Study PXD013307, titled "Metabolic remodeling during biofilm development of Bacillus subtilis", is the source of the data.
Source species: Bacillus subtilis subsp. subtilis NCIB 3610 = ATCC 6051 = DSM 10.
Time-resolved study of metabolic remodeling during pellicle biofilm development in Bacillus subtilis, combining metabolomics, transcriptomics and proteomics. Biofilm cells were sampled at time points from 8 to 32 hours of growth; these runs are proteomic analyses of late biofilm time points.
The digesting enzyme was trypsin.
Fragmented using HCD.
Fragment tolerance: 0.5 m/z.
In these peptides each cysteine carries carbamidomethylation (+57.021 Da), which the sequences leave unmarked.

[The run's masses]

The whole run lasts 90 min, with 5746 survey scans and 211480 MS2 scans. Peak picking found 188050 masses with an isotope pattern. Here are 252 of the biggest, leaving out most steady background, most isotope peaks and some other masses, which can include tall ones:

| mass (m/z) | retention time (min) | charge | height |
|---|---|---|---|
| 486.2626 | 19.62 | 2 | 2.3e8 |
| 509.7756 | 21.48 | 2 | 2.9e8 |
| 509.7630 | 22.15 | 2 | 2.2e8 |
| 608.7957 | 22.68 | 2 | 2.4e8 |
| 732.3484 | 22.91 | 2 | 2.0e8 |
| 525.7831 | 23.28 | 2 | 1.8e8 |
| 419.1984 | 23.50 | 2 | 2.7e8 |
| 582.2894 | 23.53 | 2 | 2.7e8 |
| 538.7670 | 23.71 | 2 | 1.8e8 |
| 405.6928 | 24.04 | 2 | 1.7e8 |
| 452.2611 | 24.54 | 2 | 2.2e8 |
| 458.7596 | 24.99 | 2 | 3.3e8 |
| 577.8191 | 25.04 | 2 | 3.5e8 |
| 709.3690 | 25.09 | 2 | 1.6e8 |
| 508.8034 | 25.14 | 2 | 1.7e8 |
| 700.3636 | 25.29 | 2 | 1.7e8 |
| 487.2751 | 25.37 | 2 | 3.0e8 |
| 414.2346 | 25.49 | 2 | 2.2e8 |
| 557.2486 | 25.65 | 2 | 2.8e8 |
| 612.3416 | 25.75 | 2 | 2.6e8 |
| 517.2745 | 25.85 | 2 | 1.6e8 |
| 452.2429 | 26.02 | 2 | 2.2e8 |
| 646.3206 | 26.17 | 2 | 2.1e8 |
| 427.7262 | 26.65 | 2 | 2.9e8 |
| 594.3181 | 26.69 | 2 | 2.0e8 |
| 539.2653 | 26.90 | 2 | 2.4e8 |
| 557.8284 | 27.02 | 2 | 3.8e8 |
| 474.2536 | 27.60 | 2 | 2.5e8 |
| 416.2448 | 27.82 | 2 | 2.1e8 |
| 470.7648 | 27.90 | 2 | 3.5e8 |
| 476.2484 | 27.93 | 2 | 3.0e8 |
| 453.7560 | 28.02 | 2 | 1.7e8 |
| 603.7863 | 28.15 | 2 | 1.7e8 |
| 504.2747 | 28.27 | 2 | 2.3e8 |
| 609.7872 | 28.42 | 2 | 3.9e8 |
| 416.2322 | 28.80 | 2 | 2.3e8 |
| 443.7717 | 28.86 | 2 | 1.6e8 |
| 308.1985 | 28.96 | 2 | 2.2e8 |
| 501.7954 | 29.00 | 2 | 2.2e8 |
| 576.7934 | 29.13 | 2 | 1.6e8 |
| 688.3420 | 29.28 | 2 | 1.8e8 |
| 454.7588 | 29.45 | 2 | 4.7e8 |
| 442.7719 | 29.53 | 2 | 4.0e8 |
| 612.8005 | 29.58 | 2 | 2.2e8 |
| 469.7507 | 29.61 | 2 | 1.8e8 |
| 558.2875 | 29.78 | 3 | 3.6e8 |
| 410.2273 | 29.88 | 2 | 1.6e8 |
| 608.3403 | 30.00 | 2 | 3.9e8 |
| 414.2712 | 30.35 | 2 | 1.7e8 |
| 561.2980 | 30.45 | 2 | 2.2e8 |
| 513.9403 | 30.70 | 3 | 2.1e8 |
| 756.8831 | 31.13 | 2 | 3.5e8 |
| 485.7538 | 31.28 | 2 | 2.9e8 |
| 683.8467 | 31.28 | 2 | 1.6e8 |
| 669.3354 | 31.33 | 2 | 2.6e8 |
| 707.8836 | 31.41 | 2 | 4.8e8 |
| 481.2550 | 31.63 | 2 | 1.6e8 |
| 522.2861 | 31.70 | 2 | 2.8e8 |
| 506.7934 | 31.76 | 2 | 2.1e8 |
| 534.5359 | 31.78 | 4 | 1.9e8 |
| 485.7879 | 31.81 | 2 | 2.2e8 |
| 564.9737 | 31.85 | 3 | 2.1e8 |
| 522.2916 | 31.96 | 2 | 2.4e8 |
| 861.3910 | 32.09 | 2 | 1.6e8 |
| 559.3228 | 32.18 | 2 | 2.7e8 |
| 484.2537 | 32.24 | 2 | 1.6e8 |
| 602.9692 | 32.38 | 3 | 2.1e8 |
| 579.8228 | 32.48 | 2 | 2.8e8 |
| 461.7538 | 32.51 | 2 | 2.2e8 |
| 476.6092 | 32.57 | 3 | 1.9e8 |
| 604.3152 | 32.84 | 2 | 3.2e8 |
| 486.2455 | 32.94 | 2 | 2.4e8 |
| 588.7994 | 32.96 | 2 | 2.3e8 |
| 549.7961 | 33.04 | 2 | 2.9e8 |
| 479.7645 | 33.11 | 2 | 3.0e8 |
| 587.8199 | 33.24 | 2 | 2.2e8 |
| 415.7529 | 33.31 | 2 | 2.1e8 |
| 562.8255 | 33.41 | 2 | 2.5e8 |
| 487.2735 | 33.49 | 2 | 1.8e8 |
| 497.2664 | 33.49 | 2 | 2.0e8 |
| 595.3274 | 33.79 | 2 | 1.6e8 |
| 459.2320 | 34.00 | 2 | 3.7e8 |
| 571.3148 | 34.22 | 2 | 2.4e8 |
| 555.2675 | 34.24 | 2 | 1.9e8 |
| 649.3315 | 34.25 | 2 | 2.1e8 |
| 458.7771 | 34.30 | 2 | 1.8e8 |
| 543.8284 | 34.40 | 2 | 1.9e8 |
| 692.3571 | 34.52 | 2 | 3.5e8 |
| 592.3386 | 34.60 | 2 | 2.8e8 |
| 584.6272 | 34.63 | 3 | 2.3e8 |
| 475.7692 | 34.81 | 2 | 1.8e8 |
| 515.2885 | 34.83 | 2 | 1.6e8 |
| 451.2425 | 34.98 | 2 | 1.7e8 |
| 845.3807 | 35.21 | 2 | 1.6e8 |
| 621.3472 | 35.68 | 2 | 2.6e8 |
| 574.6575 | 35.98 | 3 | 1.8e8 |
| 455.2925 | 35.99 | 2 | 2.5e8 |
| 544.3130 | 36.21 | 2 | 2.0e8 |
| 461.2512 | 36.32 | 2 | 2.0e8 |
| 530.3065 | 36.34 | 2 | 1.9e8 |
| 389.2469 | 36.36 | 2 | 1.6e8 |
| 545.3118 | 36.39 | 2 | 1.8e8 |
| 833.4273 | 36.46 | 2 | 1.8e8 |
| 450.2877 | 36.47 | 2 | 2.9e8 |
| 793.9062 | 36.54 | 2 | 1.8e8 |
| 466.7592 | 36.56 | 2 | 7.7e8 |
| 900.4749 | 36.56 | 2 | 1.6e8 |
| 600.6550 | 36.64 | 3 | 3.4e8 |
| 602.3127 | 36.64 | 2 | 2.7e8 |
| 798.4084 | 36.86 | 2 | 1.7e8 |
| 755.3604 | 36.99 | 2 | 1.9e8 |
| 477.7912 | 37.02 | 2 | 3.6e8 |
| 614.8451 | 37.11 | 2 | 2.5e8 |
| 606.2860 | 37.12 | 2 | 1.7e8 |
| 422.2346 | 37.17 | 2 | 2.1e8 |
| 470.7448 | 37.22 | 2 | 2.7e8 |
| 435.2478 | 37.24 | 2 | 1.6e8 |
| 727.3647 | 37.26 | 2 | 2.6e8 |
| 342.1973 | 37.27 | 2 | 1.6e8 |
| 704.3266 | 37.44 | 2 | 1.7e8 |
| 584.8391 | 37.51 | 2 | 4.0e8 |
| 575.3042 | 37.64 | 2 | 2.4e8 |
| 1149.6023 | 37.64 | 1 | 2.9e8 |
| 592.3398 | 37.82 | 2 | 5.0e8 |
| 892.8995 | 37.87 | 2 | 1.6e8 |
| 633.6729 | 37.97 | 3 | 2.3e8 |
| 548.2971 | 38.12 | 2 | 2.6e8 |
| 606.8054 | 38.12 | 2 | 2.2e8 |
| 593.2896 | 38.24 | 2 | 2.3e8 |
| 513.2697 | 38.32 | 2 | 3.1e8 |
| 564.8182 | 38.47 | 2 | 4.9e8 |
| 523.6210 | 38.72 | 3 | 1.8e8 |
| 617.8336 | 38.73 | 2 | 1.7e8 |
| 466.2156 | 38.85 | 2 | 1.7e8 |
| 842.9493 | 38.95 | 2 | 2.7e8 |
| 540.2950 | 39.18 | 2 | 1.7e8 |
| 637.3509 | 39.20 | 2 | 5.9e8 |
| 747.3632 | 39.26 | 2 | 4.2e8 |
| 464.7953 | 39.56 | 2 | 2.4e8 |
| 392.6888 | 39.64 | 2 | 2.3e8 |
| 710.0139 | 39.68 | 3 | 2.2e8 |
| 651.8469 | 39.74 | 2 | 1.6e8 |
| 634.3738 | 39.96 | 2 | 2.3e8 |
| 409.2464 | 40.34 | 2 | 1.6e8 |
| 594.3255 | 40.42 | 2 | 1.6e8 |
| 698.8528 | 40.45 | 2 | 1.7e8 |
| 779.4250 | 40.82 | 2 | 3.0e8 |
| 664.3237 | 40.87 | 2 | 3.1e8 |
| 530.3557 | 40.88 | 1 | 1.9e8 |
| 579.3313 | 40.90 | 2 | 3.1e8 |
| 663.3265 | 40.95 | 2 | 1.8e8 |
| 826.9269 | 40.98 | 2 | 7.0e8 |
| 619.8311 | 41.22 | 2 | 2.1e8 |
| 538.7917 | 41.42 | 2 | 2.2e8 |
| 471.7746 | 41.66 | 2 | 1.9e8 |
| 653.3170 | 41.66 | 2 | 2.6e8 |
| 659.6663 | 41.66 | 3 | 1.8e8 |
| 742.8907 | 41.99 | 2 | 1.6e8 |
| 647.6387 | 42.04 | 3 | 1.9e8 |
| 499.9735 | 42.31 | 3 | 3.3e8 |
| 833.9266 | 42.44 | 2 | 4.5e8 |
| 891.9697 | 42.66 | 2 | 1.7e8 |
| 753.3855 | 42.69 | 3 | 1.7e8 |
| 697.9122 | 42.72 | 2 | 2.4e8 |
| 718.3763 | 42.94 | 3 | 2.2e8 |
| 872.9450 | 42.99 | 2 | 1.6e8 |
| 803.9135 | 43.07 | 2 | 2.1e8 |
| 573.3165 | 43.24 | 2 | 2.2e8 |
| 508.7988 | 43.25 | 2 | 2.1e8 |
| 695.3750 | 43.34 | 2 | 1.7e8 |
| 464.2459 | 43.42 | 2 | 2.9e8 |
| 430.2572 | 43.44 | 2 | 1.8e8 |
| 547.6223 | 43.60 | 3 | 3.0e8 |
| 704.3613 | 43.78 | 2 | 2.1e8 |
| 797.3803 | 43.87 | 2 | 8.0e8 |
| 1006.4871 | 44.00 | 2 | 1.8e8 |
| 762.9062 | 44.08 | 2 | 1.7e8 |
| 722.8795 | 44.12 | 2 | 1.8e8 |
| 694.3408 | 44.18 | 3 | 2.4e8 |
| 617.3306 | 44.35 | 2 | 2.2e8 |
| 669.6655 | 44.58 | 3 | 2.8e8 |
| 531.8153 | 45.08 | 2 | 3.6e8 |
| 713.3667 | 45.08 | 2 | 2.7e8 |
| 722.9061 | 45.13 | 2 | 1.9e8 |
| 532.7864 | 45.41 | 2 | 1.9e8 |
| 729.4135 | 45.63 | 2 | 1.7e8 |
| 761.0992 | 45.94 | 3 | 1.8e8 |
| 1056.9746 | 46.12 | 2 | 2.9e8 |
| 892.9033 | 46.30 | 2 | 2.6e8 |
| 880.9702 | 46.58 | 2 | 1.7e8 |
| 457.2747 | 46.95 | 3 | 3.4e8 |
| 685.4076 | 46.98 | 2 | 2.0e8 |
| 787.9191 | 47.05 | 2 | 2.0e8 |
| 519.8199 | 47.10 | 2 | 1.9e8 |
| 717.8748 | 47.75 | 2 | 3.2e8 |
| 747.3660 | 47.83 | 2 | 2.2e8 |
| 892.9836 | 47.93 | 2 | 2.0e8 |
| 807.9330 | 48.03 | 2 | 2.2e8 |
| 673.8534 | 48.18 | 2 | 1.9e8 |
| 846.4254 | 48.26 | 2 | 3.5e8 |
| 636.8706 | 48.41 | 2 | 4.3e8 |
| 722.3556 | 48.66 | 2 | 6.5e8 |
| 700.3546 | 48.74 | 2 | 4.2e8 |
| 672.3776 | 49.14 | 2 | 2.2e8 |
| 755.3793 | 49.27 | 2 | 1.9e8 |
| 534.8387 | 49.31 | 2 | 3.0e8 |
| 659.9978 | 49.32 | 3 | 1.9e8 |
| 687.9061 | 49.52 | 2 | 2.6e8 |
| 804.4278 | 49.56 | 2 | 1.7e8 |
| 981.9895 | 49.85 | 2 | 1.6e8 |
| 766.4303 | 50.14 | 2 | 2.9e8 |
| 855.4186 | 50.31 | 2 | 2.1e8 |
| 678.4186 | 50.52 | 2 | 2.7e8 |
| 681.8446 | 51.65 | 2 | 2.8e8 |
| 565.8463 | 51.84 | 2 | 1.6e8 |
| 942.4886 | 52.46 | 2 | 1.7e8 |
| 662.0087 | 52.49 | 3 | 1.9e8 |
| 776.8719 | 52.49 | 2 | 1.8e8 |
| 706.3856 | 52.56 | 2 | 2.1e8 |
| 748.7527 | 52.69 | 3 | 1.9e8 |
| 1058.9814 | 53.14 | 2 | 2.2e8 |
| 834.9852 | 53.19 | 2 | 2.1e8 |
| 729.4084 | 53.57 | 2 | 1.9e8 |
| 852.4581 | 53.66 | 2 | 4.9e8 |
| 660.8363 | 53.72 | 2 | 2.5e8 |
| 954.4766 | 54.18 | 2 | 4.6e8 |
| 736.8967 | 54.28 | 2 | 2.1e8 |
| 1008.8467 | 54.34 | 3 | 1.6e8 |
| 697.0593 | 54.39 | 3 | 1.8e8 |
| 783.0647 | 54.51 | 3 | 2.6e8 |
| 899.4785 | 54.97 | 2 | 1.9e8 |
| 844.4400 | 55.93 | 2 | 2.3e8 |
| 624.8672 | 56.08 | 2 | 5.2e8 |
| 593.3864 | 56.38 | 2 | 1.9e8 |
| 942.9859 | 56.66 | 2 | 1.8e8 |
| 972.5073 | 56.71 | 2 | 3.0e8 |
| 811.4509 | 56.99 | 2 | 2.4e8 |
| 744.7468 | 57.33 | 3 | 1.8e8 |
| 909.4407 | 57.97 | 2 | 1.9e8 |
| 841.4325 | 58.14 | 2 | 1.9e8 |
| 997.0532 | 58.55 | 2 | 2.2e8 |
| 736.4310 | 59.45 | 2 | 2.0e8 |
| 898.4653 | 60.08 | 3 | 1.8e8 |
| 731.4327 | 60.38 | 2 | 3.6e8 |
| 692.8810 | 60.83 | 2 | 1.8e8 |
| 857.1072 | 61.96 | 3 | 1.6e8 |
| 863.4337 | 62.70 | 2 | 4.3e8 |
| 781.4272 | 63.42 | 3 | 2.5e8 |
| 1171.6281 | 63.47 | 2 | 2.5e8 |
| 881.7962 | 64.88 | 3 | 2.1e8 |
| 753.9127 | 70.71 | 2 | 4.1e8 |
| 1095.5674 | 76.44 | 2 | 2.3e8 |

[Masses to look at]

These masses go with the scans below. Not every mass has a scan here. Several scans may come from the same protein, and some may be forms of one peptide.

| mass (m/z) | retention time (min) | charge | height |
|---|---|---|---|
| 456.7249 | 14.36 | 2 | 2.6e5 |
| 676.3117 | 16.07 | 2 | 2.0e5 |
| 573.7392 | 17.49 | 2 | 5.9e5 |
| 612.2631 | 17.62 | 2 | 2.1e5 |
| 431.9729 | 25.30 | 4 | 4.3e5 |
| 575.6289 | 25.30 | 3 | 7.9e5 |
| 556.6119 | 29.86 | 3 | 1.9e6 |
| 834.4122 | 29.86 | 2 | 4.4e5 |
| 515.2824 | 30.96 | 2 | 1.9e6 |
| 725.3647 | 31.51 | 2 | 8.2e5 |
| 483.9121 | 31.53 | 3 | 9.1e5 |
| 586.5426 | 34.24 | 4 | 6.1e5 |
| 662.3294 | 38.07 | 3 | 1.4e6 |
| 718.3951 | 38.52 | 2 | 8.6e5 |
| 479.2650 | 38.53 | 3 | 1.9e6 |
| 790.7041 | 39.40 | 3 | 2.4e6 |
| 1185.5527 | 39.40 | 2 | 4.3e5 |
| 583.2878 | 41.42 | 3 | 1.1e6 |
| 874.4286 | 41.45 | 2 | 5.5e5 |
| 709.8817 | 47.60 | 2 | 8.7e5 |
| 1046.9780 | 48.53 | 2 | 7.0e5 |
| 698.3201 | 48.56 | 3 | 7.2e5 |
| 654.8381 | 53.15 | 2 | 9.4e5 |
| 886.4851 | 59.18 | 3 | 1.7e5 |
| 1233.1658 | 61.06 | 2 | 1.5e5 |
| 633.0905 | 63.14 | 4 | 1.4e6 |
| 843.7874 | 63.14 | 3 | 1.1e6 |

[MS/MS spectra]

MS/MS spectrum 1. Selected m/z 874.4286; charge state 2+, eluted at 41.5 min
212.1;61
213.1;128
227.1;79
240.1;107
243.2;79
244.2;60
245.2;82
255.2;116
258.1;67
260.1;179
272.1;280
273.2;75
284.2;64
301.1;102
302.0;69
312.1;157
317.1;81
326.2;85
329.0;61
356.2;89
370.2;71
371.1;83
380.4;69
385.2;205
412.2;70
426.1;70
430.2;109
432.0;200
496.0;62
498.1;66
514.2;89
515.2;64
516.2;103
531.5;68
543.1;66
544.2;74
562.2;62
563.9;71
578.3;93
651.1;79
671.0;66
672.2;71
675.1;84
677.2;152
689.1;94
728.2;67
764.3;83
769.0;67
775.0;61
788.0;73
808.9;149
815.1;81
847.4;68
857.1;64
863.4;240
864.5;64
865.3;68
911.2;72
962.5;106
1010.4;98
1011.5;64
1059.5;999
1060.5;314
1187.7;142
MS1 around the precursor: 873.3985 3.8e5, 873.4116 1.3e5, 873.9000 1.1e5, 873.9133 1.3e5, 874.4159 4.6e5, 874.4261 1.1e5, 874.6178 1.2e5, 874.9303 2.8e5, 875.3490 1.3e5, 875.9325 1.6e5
Fragment matches: [(243.2, "b2-NH3"), (260.1, "b2"), (272.1, "y2"), (317.1, "b3"), (385.2, "y3"), (432.0, "b4"), (514.2, "y4"), (544.2, "b5-NH3"), (672.2, "b6-NH3"), (677.2, "y5"), (689.1, "b6"), (808.9, "y13^2+"), (863.4, "y6"), (864.5, "y6 isotope"), (865.3, "precursor-H2O^2+"), (962.5, "y7"), (1059.5, "y8"), (1060.5, "y8 isotope")]
Putative peptide: MKGDEQPVWYELPR, 99%

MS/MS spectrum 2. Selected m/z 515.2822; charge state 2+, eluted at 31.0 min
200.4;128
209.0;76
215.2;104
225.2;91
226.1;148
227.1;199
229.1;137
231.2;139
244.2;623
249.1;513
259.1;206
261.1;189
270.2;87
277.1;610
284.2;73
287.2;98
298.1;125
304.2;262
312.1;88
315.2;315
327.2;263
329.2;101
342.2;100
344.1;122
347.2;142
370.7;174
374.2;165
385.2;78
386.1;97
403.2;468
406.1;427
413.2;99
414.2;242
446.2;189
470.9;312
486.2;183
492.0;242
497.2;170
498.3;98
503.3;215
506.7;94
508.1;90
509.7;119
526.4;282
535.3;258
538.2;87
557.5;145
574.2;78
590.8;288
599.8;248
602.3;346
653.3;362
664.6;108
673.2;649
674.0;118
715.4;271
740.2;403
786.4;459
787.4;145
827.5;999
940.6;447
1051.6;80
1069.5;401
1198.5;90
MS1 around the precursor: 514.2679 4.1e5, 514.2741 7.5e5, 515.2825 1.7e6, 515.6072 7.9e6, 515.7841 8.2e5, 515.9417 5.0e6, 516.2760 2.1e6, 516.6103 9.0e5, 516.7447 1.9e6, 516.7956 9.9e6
Fragment matches: [(226.1, "b2-H2O"), (227.1, "b2-NH3"), (244.2, "b2"), (261.1, "y2"), (287.2, "a3"), (298.1, "b3-NH3"), (315.2, "b3"), (374.2, "y3"), (486.2, "y4-NH3"), (503.3, "y4"), (602.3, "y5"), (715.4, "y6"), (786.4, "y7"), (787.4, "y7 isotope")]
Putative peptide: DQALVELNK, 99%

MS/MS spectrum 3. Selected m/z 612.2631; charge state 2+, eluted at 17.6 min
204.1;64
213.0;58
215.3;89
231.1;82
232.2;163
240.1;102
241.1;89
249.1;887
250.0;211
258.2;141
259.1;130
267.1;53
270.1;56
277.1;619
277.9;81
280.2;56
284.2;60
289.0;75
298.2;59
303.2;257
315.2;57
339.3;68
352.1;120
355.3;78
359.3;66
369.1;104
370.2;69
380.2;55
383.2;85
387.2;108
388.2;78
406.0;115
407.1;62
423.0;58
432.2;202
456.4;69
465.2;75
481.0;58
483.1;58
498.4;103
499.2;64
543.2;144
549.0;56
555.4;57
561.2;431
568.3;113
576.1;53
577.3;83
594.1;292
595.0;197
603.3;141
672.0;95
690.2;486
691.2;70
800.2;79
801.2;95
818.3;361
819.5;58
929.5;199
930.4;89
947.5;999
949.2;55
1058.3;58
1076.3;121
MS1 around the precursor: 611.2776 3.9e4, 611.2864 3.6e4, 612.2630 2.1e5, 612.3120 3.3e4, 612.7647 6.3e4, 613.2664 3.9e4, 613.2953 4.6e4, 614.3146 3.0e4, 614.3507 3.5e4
Fragment matches: [(232.2, "y2"), (249.1, "a2"), (277.1, "b2"), (303.2, "y3"), (406.0, "b3"), (432.2, "y4"), (543.2, "y5-H2O"), (561.2, "y5"), (603.3, "precursor-H2O^2+"), (690.2, "y6"), (691.2, "y6 isotope"), (800.2, "y7-H2O"), (801.2, "y7-NH3"), (818.3, "y7"), (819.5, "y7 isotope"), (947.5, "y8"), (1058.3, "y9-H2O"), (1076.3, "y9")]
Putative peptide: FEEQEEEAGR, 99%

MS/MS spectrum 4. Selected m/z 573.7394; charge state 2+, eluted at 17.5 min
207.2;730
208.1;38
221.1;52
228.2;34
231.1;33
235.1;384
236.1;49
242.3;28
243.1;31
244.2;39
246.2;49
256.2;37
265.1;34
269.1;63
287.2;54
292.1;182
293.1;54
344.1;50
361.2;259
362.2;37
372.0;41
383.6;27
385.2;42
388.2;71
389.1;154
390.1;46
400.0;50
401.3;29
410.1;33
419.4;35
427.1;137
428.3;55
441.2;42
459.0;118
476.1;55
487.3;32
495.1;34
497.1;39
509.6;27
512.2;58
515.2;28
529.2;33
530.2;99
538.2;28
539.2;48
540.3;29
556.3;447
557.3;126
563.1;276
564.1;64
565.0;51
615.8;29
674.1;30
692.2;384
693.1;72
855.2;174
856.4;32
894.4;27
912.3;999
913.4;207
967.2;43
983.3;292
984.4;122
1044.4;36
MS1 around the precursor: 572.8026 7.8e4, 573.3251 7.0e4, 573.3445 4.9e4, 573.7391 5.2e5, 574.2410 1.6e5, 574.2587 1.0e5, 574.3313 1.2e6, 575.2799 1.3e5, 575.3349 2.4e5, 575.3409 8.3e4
Fragment matches: [(207.2, "a2"), (235.1, "b2"), (292.1, "b3"), (344.1, "y3-NH3"), (361.2, "y3"), (362.2, "y3 isotope"), (427.1, "a4"), (476.1, "y4"), (563.1, "y5"), (564.1, "y5 isotope"), (674.1, "y6-H2O"), (692.2, "y6"), (693.1, "y6 isotope"), (855.2, "y7"), (856.4, "y7 isotope"), (912.3, "y8"), (913.4, "y8 isotope"), (983.3, "y9"), (984.4, "y9 isotope")]
Putative peptide: YAGYESDGER, 99%

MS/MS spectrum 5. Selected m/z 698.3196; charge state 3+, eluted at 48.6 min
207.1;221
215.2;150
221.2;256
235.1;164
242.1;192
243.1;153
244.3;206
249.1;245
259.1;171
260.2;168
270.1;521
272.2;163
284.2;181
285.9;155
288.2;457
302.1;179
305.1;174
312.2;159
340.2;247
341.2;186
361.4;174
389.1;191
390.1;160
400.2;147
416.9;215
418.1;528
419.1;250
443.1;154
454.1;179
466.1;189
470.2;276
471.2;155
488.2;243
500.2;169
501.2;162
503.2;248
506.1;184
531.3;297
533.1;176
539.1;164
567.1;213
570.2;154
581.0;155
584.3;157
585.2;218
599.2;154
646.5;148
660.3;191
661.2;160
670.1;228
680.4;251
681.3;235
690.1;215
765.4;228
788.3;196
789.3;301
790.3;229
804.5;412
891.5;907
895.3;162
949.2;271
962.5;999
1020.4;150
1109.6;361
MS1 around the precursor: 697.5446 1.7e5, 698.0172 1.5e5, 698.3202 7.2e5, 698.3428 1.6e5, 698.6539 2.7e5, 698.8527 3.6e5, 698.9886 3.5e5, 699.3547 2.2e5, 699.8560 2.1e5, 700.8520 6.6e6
Fragment matches: [(285.9, "b3"), (400.2, "y3-H2O"), (418.1, "y3"), (454.1, "b5"), (531.3, "y4"), (660.3, "y5"), (788.3, "b8"), (789.3, "y6"), (949.2, "y7"), (1020.4, "y8")]
Putative peptide: IGDPASCSLTAACEELGWR, 90%

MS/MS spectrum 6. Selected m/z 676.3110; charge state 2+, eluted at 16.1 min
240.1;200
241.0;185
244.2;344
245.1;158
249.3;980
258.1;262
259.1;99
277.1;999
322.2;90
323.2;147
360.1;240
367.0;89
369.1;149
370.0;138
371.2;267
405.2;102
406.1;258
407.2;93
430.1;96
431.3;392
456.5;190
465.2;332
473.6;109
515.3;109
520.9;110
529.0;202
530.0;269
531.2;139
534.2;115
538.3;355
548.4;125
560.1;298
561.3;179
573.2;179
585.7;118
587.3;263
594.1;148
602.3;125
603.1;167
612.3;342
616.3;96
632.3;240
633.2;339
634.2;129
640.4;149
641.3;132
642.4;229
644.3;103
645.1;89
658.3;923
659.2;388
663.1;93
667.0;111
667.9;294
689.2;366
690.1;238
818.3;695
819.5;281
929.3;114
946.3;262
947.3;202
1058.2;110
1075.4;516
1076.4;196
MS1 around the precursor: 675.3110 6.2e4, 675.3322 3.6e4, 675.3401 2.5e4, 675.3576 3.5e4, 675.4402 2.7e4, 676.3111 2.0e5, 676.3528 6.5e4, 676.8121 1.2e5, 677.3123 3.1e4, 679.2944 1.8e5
Against scan 3, the neutral mass is about 128.10 Da heavier. The peaks in common include that scan's b2 and b3. Moved by the same mass: that scan's y2 to 360.1 (y3 here), y3 to 431.3 (y4 here), y4 to 560.1 (y5 here), y5 to 689.2 (y6 here), y6 to 818.3 (y7 here).
Fragment matches: [(277.1, "b2"), (360.1, "y3"), (406.1, "b3"), (407.2, "b3 isotope"), (431.3, "y4"), (473.6, "y8^2+"), (534.2, "b4"), (538.3, "y9^2+"), (560.1, "y5"), (663.1, "b5"), (689.2, "y6"), (818.3, "y7"), (819.5, "y7 isotope"), (929.3, "y8-NH3"), (946.3, "y8"), (947.3, "y8 isotope"), (1075.4, "y9"), (1076.4, "y9 isotope")]
Putative peptide: FEEQEEEAGRK, 99%

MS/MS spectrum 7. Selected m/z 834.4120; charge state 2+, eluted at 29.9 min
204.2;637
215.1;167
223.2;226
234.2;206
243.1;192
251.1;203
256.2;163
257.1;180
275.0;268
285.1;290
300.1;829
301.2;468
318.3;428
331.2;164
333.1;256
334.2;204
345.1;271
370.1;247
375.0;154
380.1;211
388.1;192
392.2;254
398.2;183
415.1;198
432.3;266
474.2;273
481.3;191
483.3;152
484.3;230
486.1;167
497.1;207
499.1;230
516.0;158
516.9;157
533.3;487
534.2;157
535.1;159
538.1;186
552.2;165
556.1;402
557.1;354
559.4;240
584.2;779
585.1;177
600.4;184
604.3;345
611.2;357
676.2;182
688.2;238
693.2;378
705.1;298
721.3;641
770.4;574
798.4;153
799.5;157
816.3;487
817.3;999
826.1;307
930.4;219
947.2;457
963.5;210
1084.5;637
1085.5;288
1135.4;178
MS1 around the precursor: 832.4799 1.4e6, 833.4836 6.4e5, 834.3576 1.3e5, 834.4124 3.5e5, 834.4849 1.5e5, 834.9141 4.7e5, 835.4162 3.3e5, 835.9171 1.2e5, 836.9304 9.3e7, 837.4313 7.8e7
Fragment matches: [(204.2, "y2"), (300.1, "b3"), (318.3, "y3"), (415.1, "y4-NH3"), (432.3, "y4"), (474.2, "y9^2+"), (533.3, "y5"), (534.2, "y5 isotope"), (584.2, "b5"), (585.1, "b5 isotope"), (604.3, "y6"), (611.2, "y11^2+"), (705.1, "y7"), (721.3, "b6"), (947.2, "y9"), (963.5, "b8"), (1084.5, "y10"), (1085.5, "y10 isotope"), (1135.4, "b10")]
Putative peptide: DALFHHIETATNNGK, 99%

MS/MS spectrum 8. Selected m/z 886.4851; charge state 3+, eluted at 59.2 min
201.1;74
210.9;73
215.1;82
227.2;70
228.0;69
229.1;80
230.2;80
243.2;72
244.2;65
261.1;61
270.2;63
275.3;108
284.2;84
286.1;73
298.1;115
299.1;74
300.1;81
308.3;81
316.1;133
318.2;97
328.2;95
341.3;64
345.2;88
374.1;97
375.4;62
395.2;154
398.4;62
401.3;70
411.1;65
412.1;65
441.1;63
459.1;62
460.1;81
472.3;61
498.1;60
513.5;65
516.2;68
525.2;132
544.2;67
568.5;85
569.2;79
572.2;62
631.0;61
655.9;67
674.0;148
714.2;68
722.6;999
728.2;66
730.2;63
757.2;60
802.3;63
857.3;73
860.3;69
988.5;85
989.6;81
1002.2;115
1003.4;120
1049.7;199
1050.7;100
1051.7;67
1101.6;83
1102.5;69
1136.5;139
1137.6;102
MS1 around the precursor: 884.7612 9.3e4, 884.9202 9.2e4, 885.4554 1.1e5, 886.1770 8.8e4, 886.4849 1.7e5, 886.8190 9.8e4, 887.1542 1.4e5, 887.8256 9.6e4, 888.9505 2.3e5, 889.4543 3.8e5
Fragment matches: [(525.2, "y9^2+"), (572.2, "y4"), (674.0, "y12^2+"), (722.6, "y13^2+"), (802.3, "b7"), (988.5, "b8"), (1049.7, "y9"), (1050.7, "y9 isotope"), (1101.6, "b9"), (1102.5, "b9 isotope"), (1136.5, "y10"), (1137.6, "y10 isotope")]
Putative peptide: KLTGDWTWLIPPISPAATHIFHR, 99%

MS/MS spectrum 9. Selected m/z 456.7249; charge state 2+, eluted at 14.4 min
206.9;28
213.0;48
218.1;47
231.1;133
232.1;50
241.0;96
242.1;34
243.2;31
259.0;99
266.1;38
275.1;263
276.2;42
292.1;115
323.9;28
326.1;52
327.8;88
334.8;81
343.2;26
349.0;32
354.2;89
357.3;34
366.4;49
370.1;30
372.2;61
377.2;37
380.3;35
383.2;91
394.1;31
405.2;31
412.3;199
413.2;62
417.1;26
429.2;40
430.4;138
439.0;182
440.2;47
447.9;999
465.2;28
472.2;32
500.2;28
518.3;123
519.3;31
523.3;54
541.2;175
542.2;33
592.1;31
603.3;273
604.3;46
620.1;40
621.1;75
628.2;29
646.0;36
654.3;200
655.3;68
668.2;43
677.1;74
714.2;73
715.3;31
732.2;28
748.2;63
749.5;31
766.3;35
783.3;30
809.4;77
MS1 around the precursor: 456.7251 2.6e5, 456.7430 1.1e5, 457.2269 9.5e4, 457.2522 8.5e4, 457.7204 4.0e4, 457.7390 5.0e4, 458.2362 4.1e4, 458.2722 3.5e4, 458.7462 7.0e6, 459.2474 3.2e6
Fragment matches: [(218.1, "y2"), (231.1, "a2"), (241.0, "b2-H2O"), (259.0, "b2"), (275.1, "y3"), (327.8, "y6^2+"), (354.2, "b3-H2O"), (372.2, "b3"), (383.2, "y7-H2O^2+"), (412.3, "y4"), (413.2, "y4 isotope"), (447.9, "precursor-H2O^2+"), (523.3, "y5-H2O"), (541.2, "y5"), (542.2, "y5 isotope"), (654.3, "y6"), (655.3, "y6 isotope"), (748.2, "b7-H2O"), (783.3, "y7")]
Putative peptide: EELEHGAK, 99%

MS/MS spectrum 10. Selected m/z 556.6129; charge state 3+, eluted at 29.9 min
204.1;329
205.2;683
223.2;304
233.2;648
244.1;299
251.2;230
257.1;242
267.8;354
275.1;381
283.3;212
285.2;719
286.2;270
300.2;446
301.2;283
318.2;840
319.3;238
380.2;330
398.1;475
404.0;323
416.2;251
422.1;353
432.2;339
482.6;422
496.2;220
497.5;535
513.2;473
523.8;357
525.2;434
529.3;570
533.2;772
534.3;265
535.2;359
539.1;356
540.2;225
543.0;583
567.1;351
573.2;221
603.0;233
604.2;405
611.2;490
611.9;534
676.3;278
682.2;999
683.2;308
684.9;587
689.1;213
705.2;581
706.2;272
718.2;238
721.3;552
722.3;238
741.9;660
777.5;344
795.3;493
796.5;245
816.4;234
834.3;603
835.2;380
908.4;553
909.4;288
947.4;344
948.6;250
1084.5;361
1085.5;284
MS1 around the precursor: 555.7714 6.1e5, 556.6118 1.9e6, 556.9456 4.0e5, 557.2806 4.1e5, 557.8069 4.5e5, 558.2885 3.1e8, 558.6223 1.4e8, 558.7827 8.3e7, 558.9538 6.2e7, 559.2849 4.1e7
Same neutral mass as scan 7, at another charge and at about the same time. Shared peaks include scan 7's y3, y4, y5, y6, y7, y9, y10 and y11^2+.
Fragment matches: [(204.1, "y2"), (300.2, "b3 or y3-H2O"), (318.2, "y3"), (432.2, "y4"), (482.6, "b8^2+"), (533.2, "y5"), (534.3, "y5 isotope"), (543.0, "y10^2+"), (604.2, "y6"), (611.2, "y11^2+"), (684.9, "y12^2+"), (705.2, "y7"), (706.2, "y7 isotope"), (721.3, "b6"), (722.3, "b6 isotope"), (741.9, "y13^2+"), (816.4, "b7-H2O"), (834.3, "y8"), (835.2, "y8 isotope"), (947.4, "y9"), (948.6, "y9 isotope"), (1084.5, "y10"), (1085.5, "y10 isotope")]
Putative peptide: DALFHHIETATNNGK, 99%

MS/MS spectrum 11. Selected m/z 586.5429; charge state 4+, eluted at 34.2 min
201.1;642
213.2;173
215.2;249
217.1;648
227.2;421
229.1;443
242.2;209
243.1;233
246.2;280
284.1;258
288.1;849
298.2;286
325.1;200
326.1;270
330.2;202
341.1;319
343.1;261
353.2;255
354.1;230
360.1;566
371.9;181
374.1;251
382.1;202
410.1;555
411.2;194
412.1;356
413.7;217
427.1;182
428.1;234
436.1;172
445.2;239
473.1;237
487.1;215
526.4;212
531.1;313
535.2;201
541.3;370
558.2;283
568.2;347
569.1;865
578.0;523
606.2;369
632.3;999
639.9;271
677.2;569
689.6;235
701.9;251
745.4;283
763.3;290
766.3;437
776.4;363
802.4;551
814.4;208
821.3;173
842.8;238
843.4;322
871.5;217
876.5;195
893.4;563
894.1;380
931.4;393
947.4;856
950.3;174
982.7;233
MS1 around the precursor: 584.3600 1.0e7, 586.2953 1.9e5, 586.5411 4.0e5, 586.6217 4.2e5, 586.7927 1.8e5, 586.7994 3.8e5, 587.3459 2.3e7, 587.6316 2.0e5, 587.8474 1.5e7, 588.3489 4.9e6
Fragment matches: [(217.1, "b2"), (330.2, "b3"), (412.1, "y4"), (427.1, "y11^3+ or b4-H2O"), (445.2, "b4"), (541.3, "y5"), (558.2, "b5"), (639.9, "y11^2+"), (689.6, "y12^2+"), (814.4, "y14^2+"), (893.4, "y16^2+"), (950.3, "y17^2+")]
Putative peptide: SEIDLTGSYVHTKEELEHGAK, 99%

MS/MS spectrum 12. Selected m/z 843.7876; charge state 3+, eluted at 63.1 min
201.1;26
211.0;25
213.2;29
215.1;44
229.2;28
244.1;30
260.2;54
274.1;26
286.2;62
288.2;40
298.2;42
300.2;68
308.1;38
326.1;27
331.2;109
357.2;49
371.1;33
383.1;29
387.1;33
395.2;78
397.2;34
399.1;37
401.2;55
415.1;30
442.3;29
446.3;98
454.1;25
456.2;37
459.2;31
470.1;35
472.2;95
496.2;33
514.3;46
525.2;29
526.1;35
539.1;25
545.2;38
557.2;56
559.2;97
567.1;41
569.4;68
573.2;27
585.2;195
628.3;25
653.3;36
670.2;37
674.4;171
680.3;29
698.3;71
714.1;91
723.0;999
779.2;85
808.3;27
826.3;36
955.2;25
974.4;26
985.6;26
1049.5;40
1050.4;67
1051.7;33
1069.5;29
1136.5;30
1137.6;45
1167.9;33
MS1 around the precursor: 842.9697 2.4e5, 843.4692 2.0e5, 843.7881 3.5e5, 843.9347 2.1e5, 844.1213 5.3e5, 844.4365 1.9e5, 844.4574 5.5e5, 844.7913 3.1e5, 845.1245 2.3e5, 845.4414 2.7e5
Relative to scan 8, the neutral mass is about 128.09 Da lighter. Recurring here: that scan's y9 and y10. Moved by the same mass: that scan's b7 to 674.4 (b6 here).
Fragment matches: [(215.1, "b2"), (244.1, "a3"), (387.1, "b4"), (442.3, "y3-NH3"), (459.2, "y3"), (573.2, "b5"), (674.4, "b6"), (779.2, "y14^2+"), (1049.5, "y9"), (1136.5, "y10")]
Putative peptide: LTGDWTWLIPPISPAATHIFHR, 90%

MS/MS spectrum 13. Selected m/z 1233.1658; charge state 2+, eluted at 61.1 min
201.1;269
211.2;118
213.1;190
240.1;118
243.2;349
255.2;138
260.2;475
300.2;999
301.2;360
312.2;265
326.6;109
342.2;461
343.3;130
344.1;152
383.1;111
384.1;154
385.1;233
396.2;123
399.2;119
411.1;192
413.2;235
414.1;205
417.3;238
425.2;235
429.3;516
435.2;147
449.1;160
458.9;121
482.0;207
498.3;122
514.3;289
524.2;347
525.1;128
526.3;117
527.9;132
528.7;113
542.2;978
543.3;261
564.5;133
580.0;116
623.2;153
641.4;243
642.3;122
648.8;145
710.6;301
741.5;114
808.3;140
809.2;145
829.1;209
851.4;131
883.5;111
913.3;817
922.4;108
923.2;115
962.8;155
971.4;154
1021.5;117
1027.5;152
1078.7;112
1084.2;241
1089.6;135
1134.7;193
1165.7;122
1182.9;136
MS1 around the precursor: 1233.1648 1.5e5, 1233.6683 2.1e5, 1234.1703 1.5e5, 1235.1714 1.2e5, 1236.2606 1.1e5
Fragment matches: [(201.1, "b2"), (243.2, "y2-NH3"), (260.2, "y2"), (300.2, "b3"), (413.2, "b4"), (514.3, "a5"), (542.2, "b5"), (543.3, "b5 isotope"), (641.4, "b6"), (642.3, "b6 isotope"), (851.4, "y7"), (913.3, "y16^2+"), (922.4, "y8"), (1089.6, "b10")]
Putative peptide: SLVIEVPITHPDIEAFSDLELK, 90%

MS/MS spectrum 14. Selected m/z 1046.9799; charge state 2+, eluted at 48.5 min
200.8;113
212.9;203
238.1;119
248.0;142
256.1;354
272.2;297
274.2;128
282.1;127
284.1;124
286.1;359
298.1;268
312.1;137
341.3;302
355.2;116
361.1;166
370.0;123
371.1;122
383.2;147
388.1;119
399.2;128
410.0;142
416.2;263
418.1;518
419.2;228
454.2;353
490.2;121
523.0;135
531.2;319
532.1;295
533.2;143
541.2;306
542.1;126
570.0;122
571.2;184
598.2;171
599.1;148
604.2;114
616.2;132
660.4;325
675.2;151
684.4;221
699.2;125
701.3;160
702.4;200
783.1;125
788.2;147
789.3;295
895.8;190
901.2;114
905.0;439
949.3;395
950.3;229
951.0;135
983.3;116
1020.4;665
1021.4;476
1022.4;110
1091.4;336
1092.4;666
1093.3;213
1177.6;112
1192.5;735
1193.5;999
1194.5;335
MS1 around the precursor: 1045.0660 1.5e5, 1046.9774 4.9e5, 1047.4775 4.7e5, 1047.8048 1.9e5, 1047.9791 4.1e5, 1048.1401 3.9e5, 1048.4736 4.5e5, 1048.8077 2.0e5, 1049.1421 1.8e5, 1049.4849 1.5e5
Same neutral mass as scan 5, in a different charge state and at about the same time. The peaks in common include that scan's b5, b8, y3, y4, y5, y6, y7 and y8.
Fragment matches: [(286.1, "b3"), (355.2, "a4"), (361.1, "y2"), (383.2, "b4"), (418.1, "y3"), (454.2, "b5"), (531.2, "y4"), (541.2, "b6"), (542.1, "b6 isotope"), (660.4, "y5"), (701.3, "b7"), (788.2, "b8"), (789.3, "y6"), (901.2, "b9"), (949.3, "y7"), (950.3, "y7 isotope"), (1020.4, "y8"), (1021.4, "y8 isotope"), (1091.4, "y9"), (1192.5, "y10")]
Putative peptide: IGDPASCSLTAACEELGWR, 99%

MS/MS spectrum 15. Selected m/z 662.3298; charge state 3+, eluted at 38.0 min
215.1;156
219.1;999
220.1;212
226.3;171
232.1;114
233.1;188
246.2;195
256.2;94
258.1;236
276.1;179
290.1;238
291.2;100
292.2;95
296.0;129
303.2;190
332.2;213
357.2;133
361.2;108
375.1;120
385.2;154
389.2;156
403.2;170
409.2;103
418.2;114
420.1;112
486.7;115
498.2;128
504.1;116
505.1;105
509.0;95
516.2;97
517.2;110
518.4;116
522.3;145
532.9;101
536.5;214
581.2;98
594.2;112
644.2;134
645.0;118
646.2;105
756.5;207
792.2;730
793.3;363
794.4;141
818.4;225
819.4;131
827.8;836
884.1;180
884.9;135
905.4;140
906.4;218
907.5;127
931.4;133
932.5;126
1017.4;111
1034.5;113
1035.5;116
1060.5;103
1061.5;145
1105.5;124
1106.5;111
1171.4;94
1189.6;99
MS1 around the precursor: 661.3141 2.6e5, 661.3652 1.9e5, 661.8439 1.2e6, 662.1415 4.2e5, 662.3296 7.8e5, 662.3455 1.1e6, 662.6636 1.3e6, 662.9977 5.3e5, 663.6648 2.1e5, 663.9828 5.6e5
Fragment matches: [(219.1, "b2"), (246.2, "y2"), (332.2, "b3"), (357.2, "y3-H2O"), (385.2, "b4-H2O"), (403.2, "b4"), (504.1, "y4"), (756.5, "y12^2+"), (792.2, "y13^2+"), (818.4, "y7"), (819.4, "y7 isotope"), (827.8, "y14^2+"), (884.1, "y15^2+"), (931.4, "y8"), (1060.5, "y9")]
Putative peptide: AFIAACYQELGKEEEVK, 99%

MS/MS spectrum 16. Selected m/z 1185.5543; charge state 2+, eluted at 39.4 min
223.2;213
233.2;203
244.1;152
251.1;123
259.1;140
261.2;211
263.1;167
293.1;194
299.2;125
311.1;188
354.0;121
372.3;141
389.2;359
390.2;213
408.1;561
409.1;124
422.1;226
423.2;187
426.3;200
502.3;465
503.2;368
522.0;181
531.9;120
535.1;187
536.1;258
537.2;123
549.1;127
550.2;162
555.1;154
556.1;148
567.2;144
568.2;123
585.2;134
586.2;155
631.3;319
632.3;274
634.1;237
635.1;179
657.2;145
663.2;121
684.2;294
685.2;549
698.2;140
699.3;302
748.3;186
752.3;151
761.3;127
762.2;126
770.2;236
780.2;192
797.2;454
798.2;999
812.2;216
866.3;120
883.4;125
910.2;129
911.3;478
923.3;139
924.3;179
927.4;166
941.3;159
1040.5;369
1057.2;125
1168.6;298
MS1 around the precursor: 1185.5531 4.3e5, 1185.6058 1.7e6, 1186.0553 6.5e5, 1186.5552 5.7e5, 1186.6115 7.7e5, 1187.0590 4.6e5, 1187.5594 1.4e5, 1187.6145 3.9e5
Fragment matches: [(223.2, "a2"), (233.2, "b2-H2O"), (251.1, "b2"), (293.1, "y2-H2O"), (311.1, "y2"), (408.1, "y3"), (409.1, "y3 isotope"), (536.1, "y4"), (537.2, "y4 isotope"), (549.1, "b5-H2O"), (550.2, "b5-NH3"), (567.2, "b5"), (663.2, "b6-NH3"), (761.3, "b7-H2O or y6-H2O"), (924.3, "y7-H2O")]
Putative peptide: SYDNSIVKPNYFYQDKPYE, 90%

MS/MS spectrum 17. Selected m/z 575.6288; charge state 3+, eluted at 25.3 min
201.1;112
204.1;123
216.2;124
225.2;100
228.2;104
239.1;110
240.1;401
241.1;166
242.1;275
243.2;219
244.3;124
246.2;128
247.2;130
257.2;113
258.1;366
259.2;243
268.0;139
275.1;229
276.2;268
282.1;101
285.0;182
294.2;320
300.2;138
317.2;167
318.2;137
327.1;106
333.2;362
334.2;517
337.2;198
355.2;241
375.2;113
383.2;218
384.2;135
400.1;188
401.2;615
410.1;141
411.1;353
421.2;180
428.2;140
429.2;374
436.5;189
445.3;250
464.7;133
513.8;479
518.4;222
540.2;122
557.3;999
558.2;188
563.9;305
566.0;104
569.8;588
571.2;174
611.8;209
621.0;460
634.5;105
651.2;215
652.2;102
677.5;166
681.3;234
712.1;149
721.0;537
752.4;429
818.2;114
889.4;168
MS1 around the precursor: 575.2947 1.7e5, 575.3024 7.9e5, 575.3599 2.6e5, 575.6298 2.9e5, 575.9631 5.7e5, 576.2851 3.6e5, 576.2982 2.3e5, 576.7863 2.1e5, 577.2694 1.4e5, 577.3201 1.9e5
Fragment matches: [(257.2, "a3"), (276.2, "y2-H2O"), (285.0, "b3"), (294.2, "y2"), (355.2, "b4-NH3"), (445.3, "y8^2+"), (513.8, "y9^2+"), (569.8, "precursor-H2O^3+"), (571.2, "y10^2+"), (621.0, "y11^2+"), (651.2, "y6"), (652.2, "y6 isotope"), (677.5, "y12^2+"), (681.3, "b7-H2O"), (721.0, "y13^2+"), (752.4, "y7"), (889.4, "y8")]
Putative peptide: QGVSIVDHHTAASQFK, 99%

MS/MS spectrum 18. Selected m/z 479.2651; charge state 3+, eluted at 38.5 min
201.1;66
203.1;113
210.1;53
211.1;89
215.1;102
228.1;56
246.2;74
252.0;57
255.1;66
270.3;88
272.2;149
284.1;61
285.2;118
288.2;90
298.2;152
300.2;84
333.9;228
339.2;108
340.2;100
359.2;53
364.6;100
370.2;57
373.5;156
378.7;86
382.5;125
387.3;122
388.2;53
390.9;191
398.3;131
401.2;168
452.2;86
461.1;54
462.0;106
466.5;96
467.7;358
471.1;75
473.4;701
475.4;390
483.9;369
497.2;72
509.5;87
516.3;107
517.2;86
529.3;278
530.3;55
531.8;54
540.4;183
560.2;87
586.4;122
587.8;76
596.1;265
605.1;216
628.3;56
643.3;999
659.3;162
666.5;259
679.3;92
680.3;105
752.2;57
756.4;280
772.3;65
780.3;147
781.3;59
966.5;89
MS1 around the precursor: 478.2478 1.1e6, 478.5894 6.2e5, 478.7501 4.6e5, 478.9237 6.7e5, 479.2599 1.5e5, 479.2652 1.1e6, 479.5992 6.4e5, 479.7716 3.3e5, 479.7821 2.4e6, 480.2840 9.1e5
Fragment matches: [(201.1, "y3^2+"), (210.1, "b2-H2O"), (211.1, "b2-NH3"), (228.1, "b2"), (288.2, "y2"), (333.9, "y5^2+"), (339.2, "b3-H2O"), (390.9, "y6^2+"), (401.2, "y3"), (452.2, "b4-H2O"), (473.4, "precursor-H2O^3+"), (483.9, "y7^2+"), (509.5, "b8-H2O^2+"), (529.3, "y4"), (530.3, "y4 isotope"), (540.4, "y8^2+"), (605.1, "y9^2+"), (666.5, "y5"), (780.3, "y6"), (781.3, "y6 isotope"), (966.5, "y7")]
Putative peptide: QVEIWNHQLIR, 99%

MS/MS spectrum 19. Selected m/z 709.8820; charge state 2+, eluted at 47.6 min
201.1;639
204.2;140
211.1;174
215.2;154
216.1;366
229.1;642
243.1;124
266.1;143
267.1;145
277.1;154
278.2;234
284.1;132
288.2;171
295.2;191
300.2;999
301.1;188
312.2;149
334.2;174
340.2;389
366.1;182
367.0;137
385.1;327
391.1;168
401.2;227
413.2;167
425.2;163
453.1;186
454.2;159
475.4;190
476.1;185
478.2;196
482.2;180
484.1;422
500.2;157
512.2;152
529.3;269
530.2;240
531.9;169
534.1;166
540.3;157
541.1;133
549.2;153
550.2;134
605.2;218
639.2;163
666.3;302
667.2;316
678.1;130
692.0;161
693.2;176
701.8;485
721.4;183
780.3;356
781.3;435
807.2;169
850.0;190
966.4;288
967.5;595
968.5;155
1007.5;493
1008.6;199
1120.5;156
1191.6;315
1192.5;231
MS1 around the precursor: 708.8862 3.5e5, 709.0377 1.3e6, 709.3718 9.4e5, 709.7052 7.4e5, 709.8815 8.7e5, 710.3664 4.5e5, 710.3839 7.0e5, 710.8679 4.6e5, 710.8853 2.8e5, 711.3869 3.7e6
Against scan 18, this peptide measures about 17.02 Da lighter. The peaks in common include scan 18's y2, y3, y4, y5, y6, y7, y7^2+ and y8^2+. Shifted by that mass: that scan's b2 to 211.1.
Fragment matches: [(211.1, "b2"), (288.2, "y2"), (340.2, "b3"), (401.2, "y3"), (425.2, "a4"), (453.1, "b4"), (484.1, "y7^2+"), (529.3, "y4"), (540.3, "y8^2+"), (639.2, "b5"), (666.3, "y5"), (701.8, "precursor-NH3^2+"), (780.3, "y6"), (966.4, "y7"), (1191.6, "y9-NH3"), (1192.5, "y9-NH3 isotope")]
Putative peptide: (pyro)-QVEIWNHQLIR, 99%

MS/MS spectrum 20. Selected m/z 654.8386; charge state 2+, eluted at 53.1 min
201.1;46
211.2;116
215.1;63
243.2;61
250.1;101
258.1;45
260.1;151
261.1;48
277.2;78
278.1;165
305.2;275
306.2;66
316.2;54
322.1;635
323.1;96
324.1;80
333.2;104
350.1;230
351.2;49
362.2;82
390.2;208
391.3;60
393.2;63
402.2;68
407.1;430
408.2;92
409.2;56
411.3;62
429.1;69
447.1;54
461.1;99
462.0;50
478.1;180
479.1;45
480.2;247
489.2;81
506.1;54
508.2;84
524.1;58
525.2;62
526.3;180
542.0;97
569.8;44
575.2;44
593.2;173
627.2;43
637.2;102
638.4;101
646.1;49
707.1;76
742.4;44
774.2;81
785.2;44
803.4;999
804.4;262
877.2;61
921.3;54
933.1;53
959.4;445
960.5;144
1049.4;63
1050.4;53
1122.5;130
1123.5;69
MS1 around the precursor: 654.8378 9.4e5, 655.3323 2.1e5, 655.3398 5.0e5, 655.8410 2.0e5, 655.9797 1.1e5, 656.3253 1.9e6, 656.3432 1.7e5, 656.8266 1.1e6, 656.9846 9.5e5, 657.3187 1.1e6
Fragment matches: [(260.1, "y2-H2O"), (278.1, "y2"), (322.1, "a2"), (350.1, "b2"), (351.2, "b2 isotope"), (393.2, "y3"), (402.2, "y7^2+"), (407.1, "b3"), (408.2, "b3 isotope"), (478.1, "a4"), (480.2, "y4"), (489.2, "b4-NH3"), (506.1, "b4"), (593.2, "y5"), (803.4, "y7"), (804.4, "y7 isotope"), (959.4, "y9"), (960.5, "y9 isotope"), (1122.5, "y10"), (1123.5, "y10 isotope")]
Putative peptide: WYGVPIISDMK, 99%

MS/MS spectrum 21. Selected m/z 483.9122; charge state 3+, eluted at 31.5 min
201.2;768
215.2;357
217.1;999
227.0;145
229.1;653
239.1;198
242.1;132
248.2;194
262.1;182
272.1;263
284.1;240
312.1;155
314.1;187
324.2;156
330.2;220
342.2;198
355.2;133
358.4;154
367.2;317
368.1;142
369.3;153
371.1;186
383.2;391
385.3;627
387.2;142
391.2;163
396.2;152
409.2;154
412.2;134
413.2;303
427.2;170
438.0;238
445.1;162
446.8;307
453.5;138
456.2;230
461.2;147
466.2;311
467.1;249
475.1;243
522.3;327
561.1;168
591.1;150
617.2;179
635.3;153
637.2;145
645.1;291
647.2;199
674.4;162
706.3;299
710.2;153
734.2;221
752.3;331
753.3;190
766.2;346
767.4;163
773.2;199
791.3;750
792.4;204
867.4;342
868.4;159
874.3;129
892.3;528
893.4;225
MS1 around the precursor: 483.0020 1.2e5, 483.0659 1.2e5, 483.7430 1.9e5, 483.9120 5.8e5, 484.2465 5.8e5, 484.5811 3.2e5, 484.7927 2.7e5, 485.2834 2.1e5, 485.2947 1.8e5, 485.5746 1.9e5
Relative to scan 11, the neutral mass is about 893.43 Da lighter. The peaks in common include that scan's b2 and b4. Shifted by that mass, divided by the ion's charge: that scan's y16^2+ to 446.8 (y8^2+ here).
Fragment matches: [(217.1, "b2"), (248.2, "y2"), (312.1, "b3-H2O"), (330.2, "b3 or b6^2+"), (385.3, "y3"), (396.2, "y7^2+"), (427.2, "b4-H2O"), (445.1, "b4"), (446.8, "y8^2+"), (561.1, "y10^2+"), (617.2, "y11^2+"), (647.2, "y5"), (734.2, "y6"), (791.3, "y7"), (792.4, "y7 isotope"), (892.3, "y8"), (893.4, "y8 isotope")]
Putative peptide: SEIDLTGSYVHTK, 99%

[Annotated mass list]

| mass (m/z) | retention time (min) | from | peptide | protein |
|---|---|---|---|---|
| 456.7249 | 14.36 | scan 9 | EELEHGAK | nos |
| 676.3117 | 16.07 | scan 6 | FEEQEEEAGRK | nos |
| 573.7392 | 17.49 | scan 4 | YAGYESDGER | nos |
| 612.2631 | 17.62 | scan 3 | FEEQEEEAGR | nos |
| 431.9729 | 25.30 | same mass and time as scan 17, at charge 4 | QGVSIVDHHTAASQFK | nos |
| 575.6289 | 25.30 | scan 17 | QGVSIVDHHTAASQFK | nos |
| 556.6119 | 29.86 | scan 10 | DALFHHIETATNNGK | nos |
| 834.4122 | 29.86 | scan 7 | DALFHHIETATNNGK | nos |
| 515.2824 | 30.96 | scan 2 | DQALVELNK | nos |
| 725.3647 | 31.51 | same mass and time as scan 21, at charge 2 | SEIDLTGSYVHTK | nos |
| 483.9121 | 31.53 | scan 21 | SEIDLTGSYVHTK | nos |
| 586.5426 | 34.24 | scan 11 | SEIDLTGSYVHTKEELEHGAK | nos |
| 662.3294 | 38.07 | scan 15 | AFIAACYQELGKEEEVK | nos |
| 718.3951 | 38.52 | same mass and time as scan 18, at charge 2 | QVEIWNHQLIR | nos |
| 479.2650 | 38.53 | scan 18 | QVEIWNHQLIR | nos |
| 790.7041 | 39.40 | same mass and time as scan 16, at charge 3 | SYDNSIVKPNYFYQDKPYE | nos |
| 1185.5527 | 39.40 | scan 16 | SYDNSIVKPNYFYQDKPYE | nos |
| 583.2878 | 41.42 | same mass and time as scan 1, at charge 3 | MKGDEQPVWYELPR | nos |
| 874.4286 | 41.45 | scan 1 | MKGDEQPVWYELPR | nos |
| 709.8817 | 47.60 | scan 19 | (pyro)-QVEIWNHQLIR | nos |
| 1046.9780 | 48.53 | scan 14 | IGDPASCSLTAACEELGWR | nos |
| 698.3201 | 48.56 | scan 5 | IGDPASCSLTAACEELGWR | nos |
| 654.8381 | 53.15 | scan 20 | WYGVPIISDMK | nos |
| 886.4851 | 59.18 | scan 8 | KLTGDWTWLIPPISPAATHIFHR | nos |
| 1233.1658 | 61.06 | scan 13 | SLVIEVPITHPDIEAFSDLELK | nos |
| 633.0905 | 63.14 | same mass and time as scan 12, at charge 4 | LTGDWTWLIPPISPAATHIFHR | nos |
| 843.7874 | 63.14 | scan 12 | LTGDWTWLIPPISPAATHIFHR | nos |

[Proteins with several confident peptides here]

- Scans 1, 2, 3, 4, 5, 6, 7, 8, 9, 10, 11, 12, 13, 14, 15, 16, 17, 18, 19, 20 and 21: 18 peptides of Nitric oxide synthase oxygenase (nos, O34453). These scans cover residues 13-29, 37-57, 91-105, 122-161, 176-222, 278-286, 295-310 and 312-363 of its 363 residues.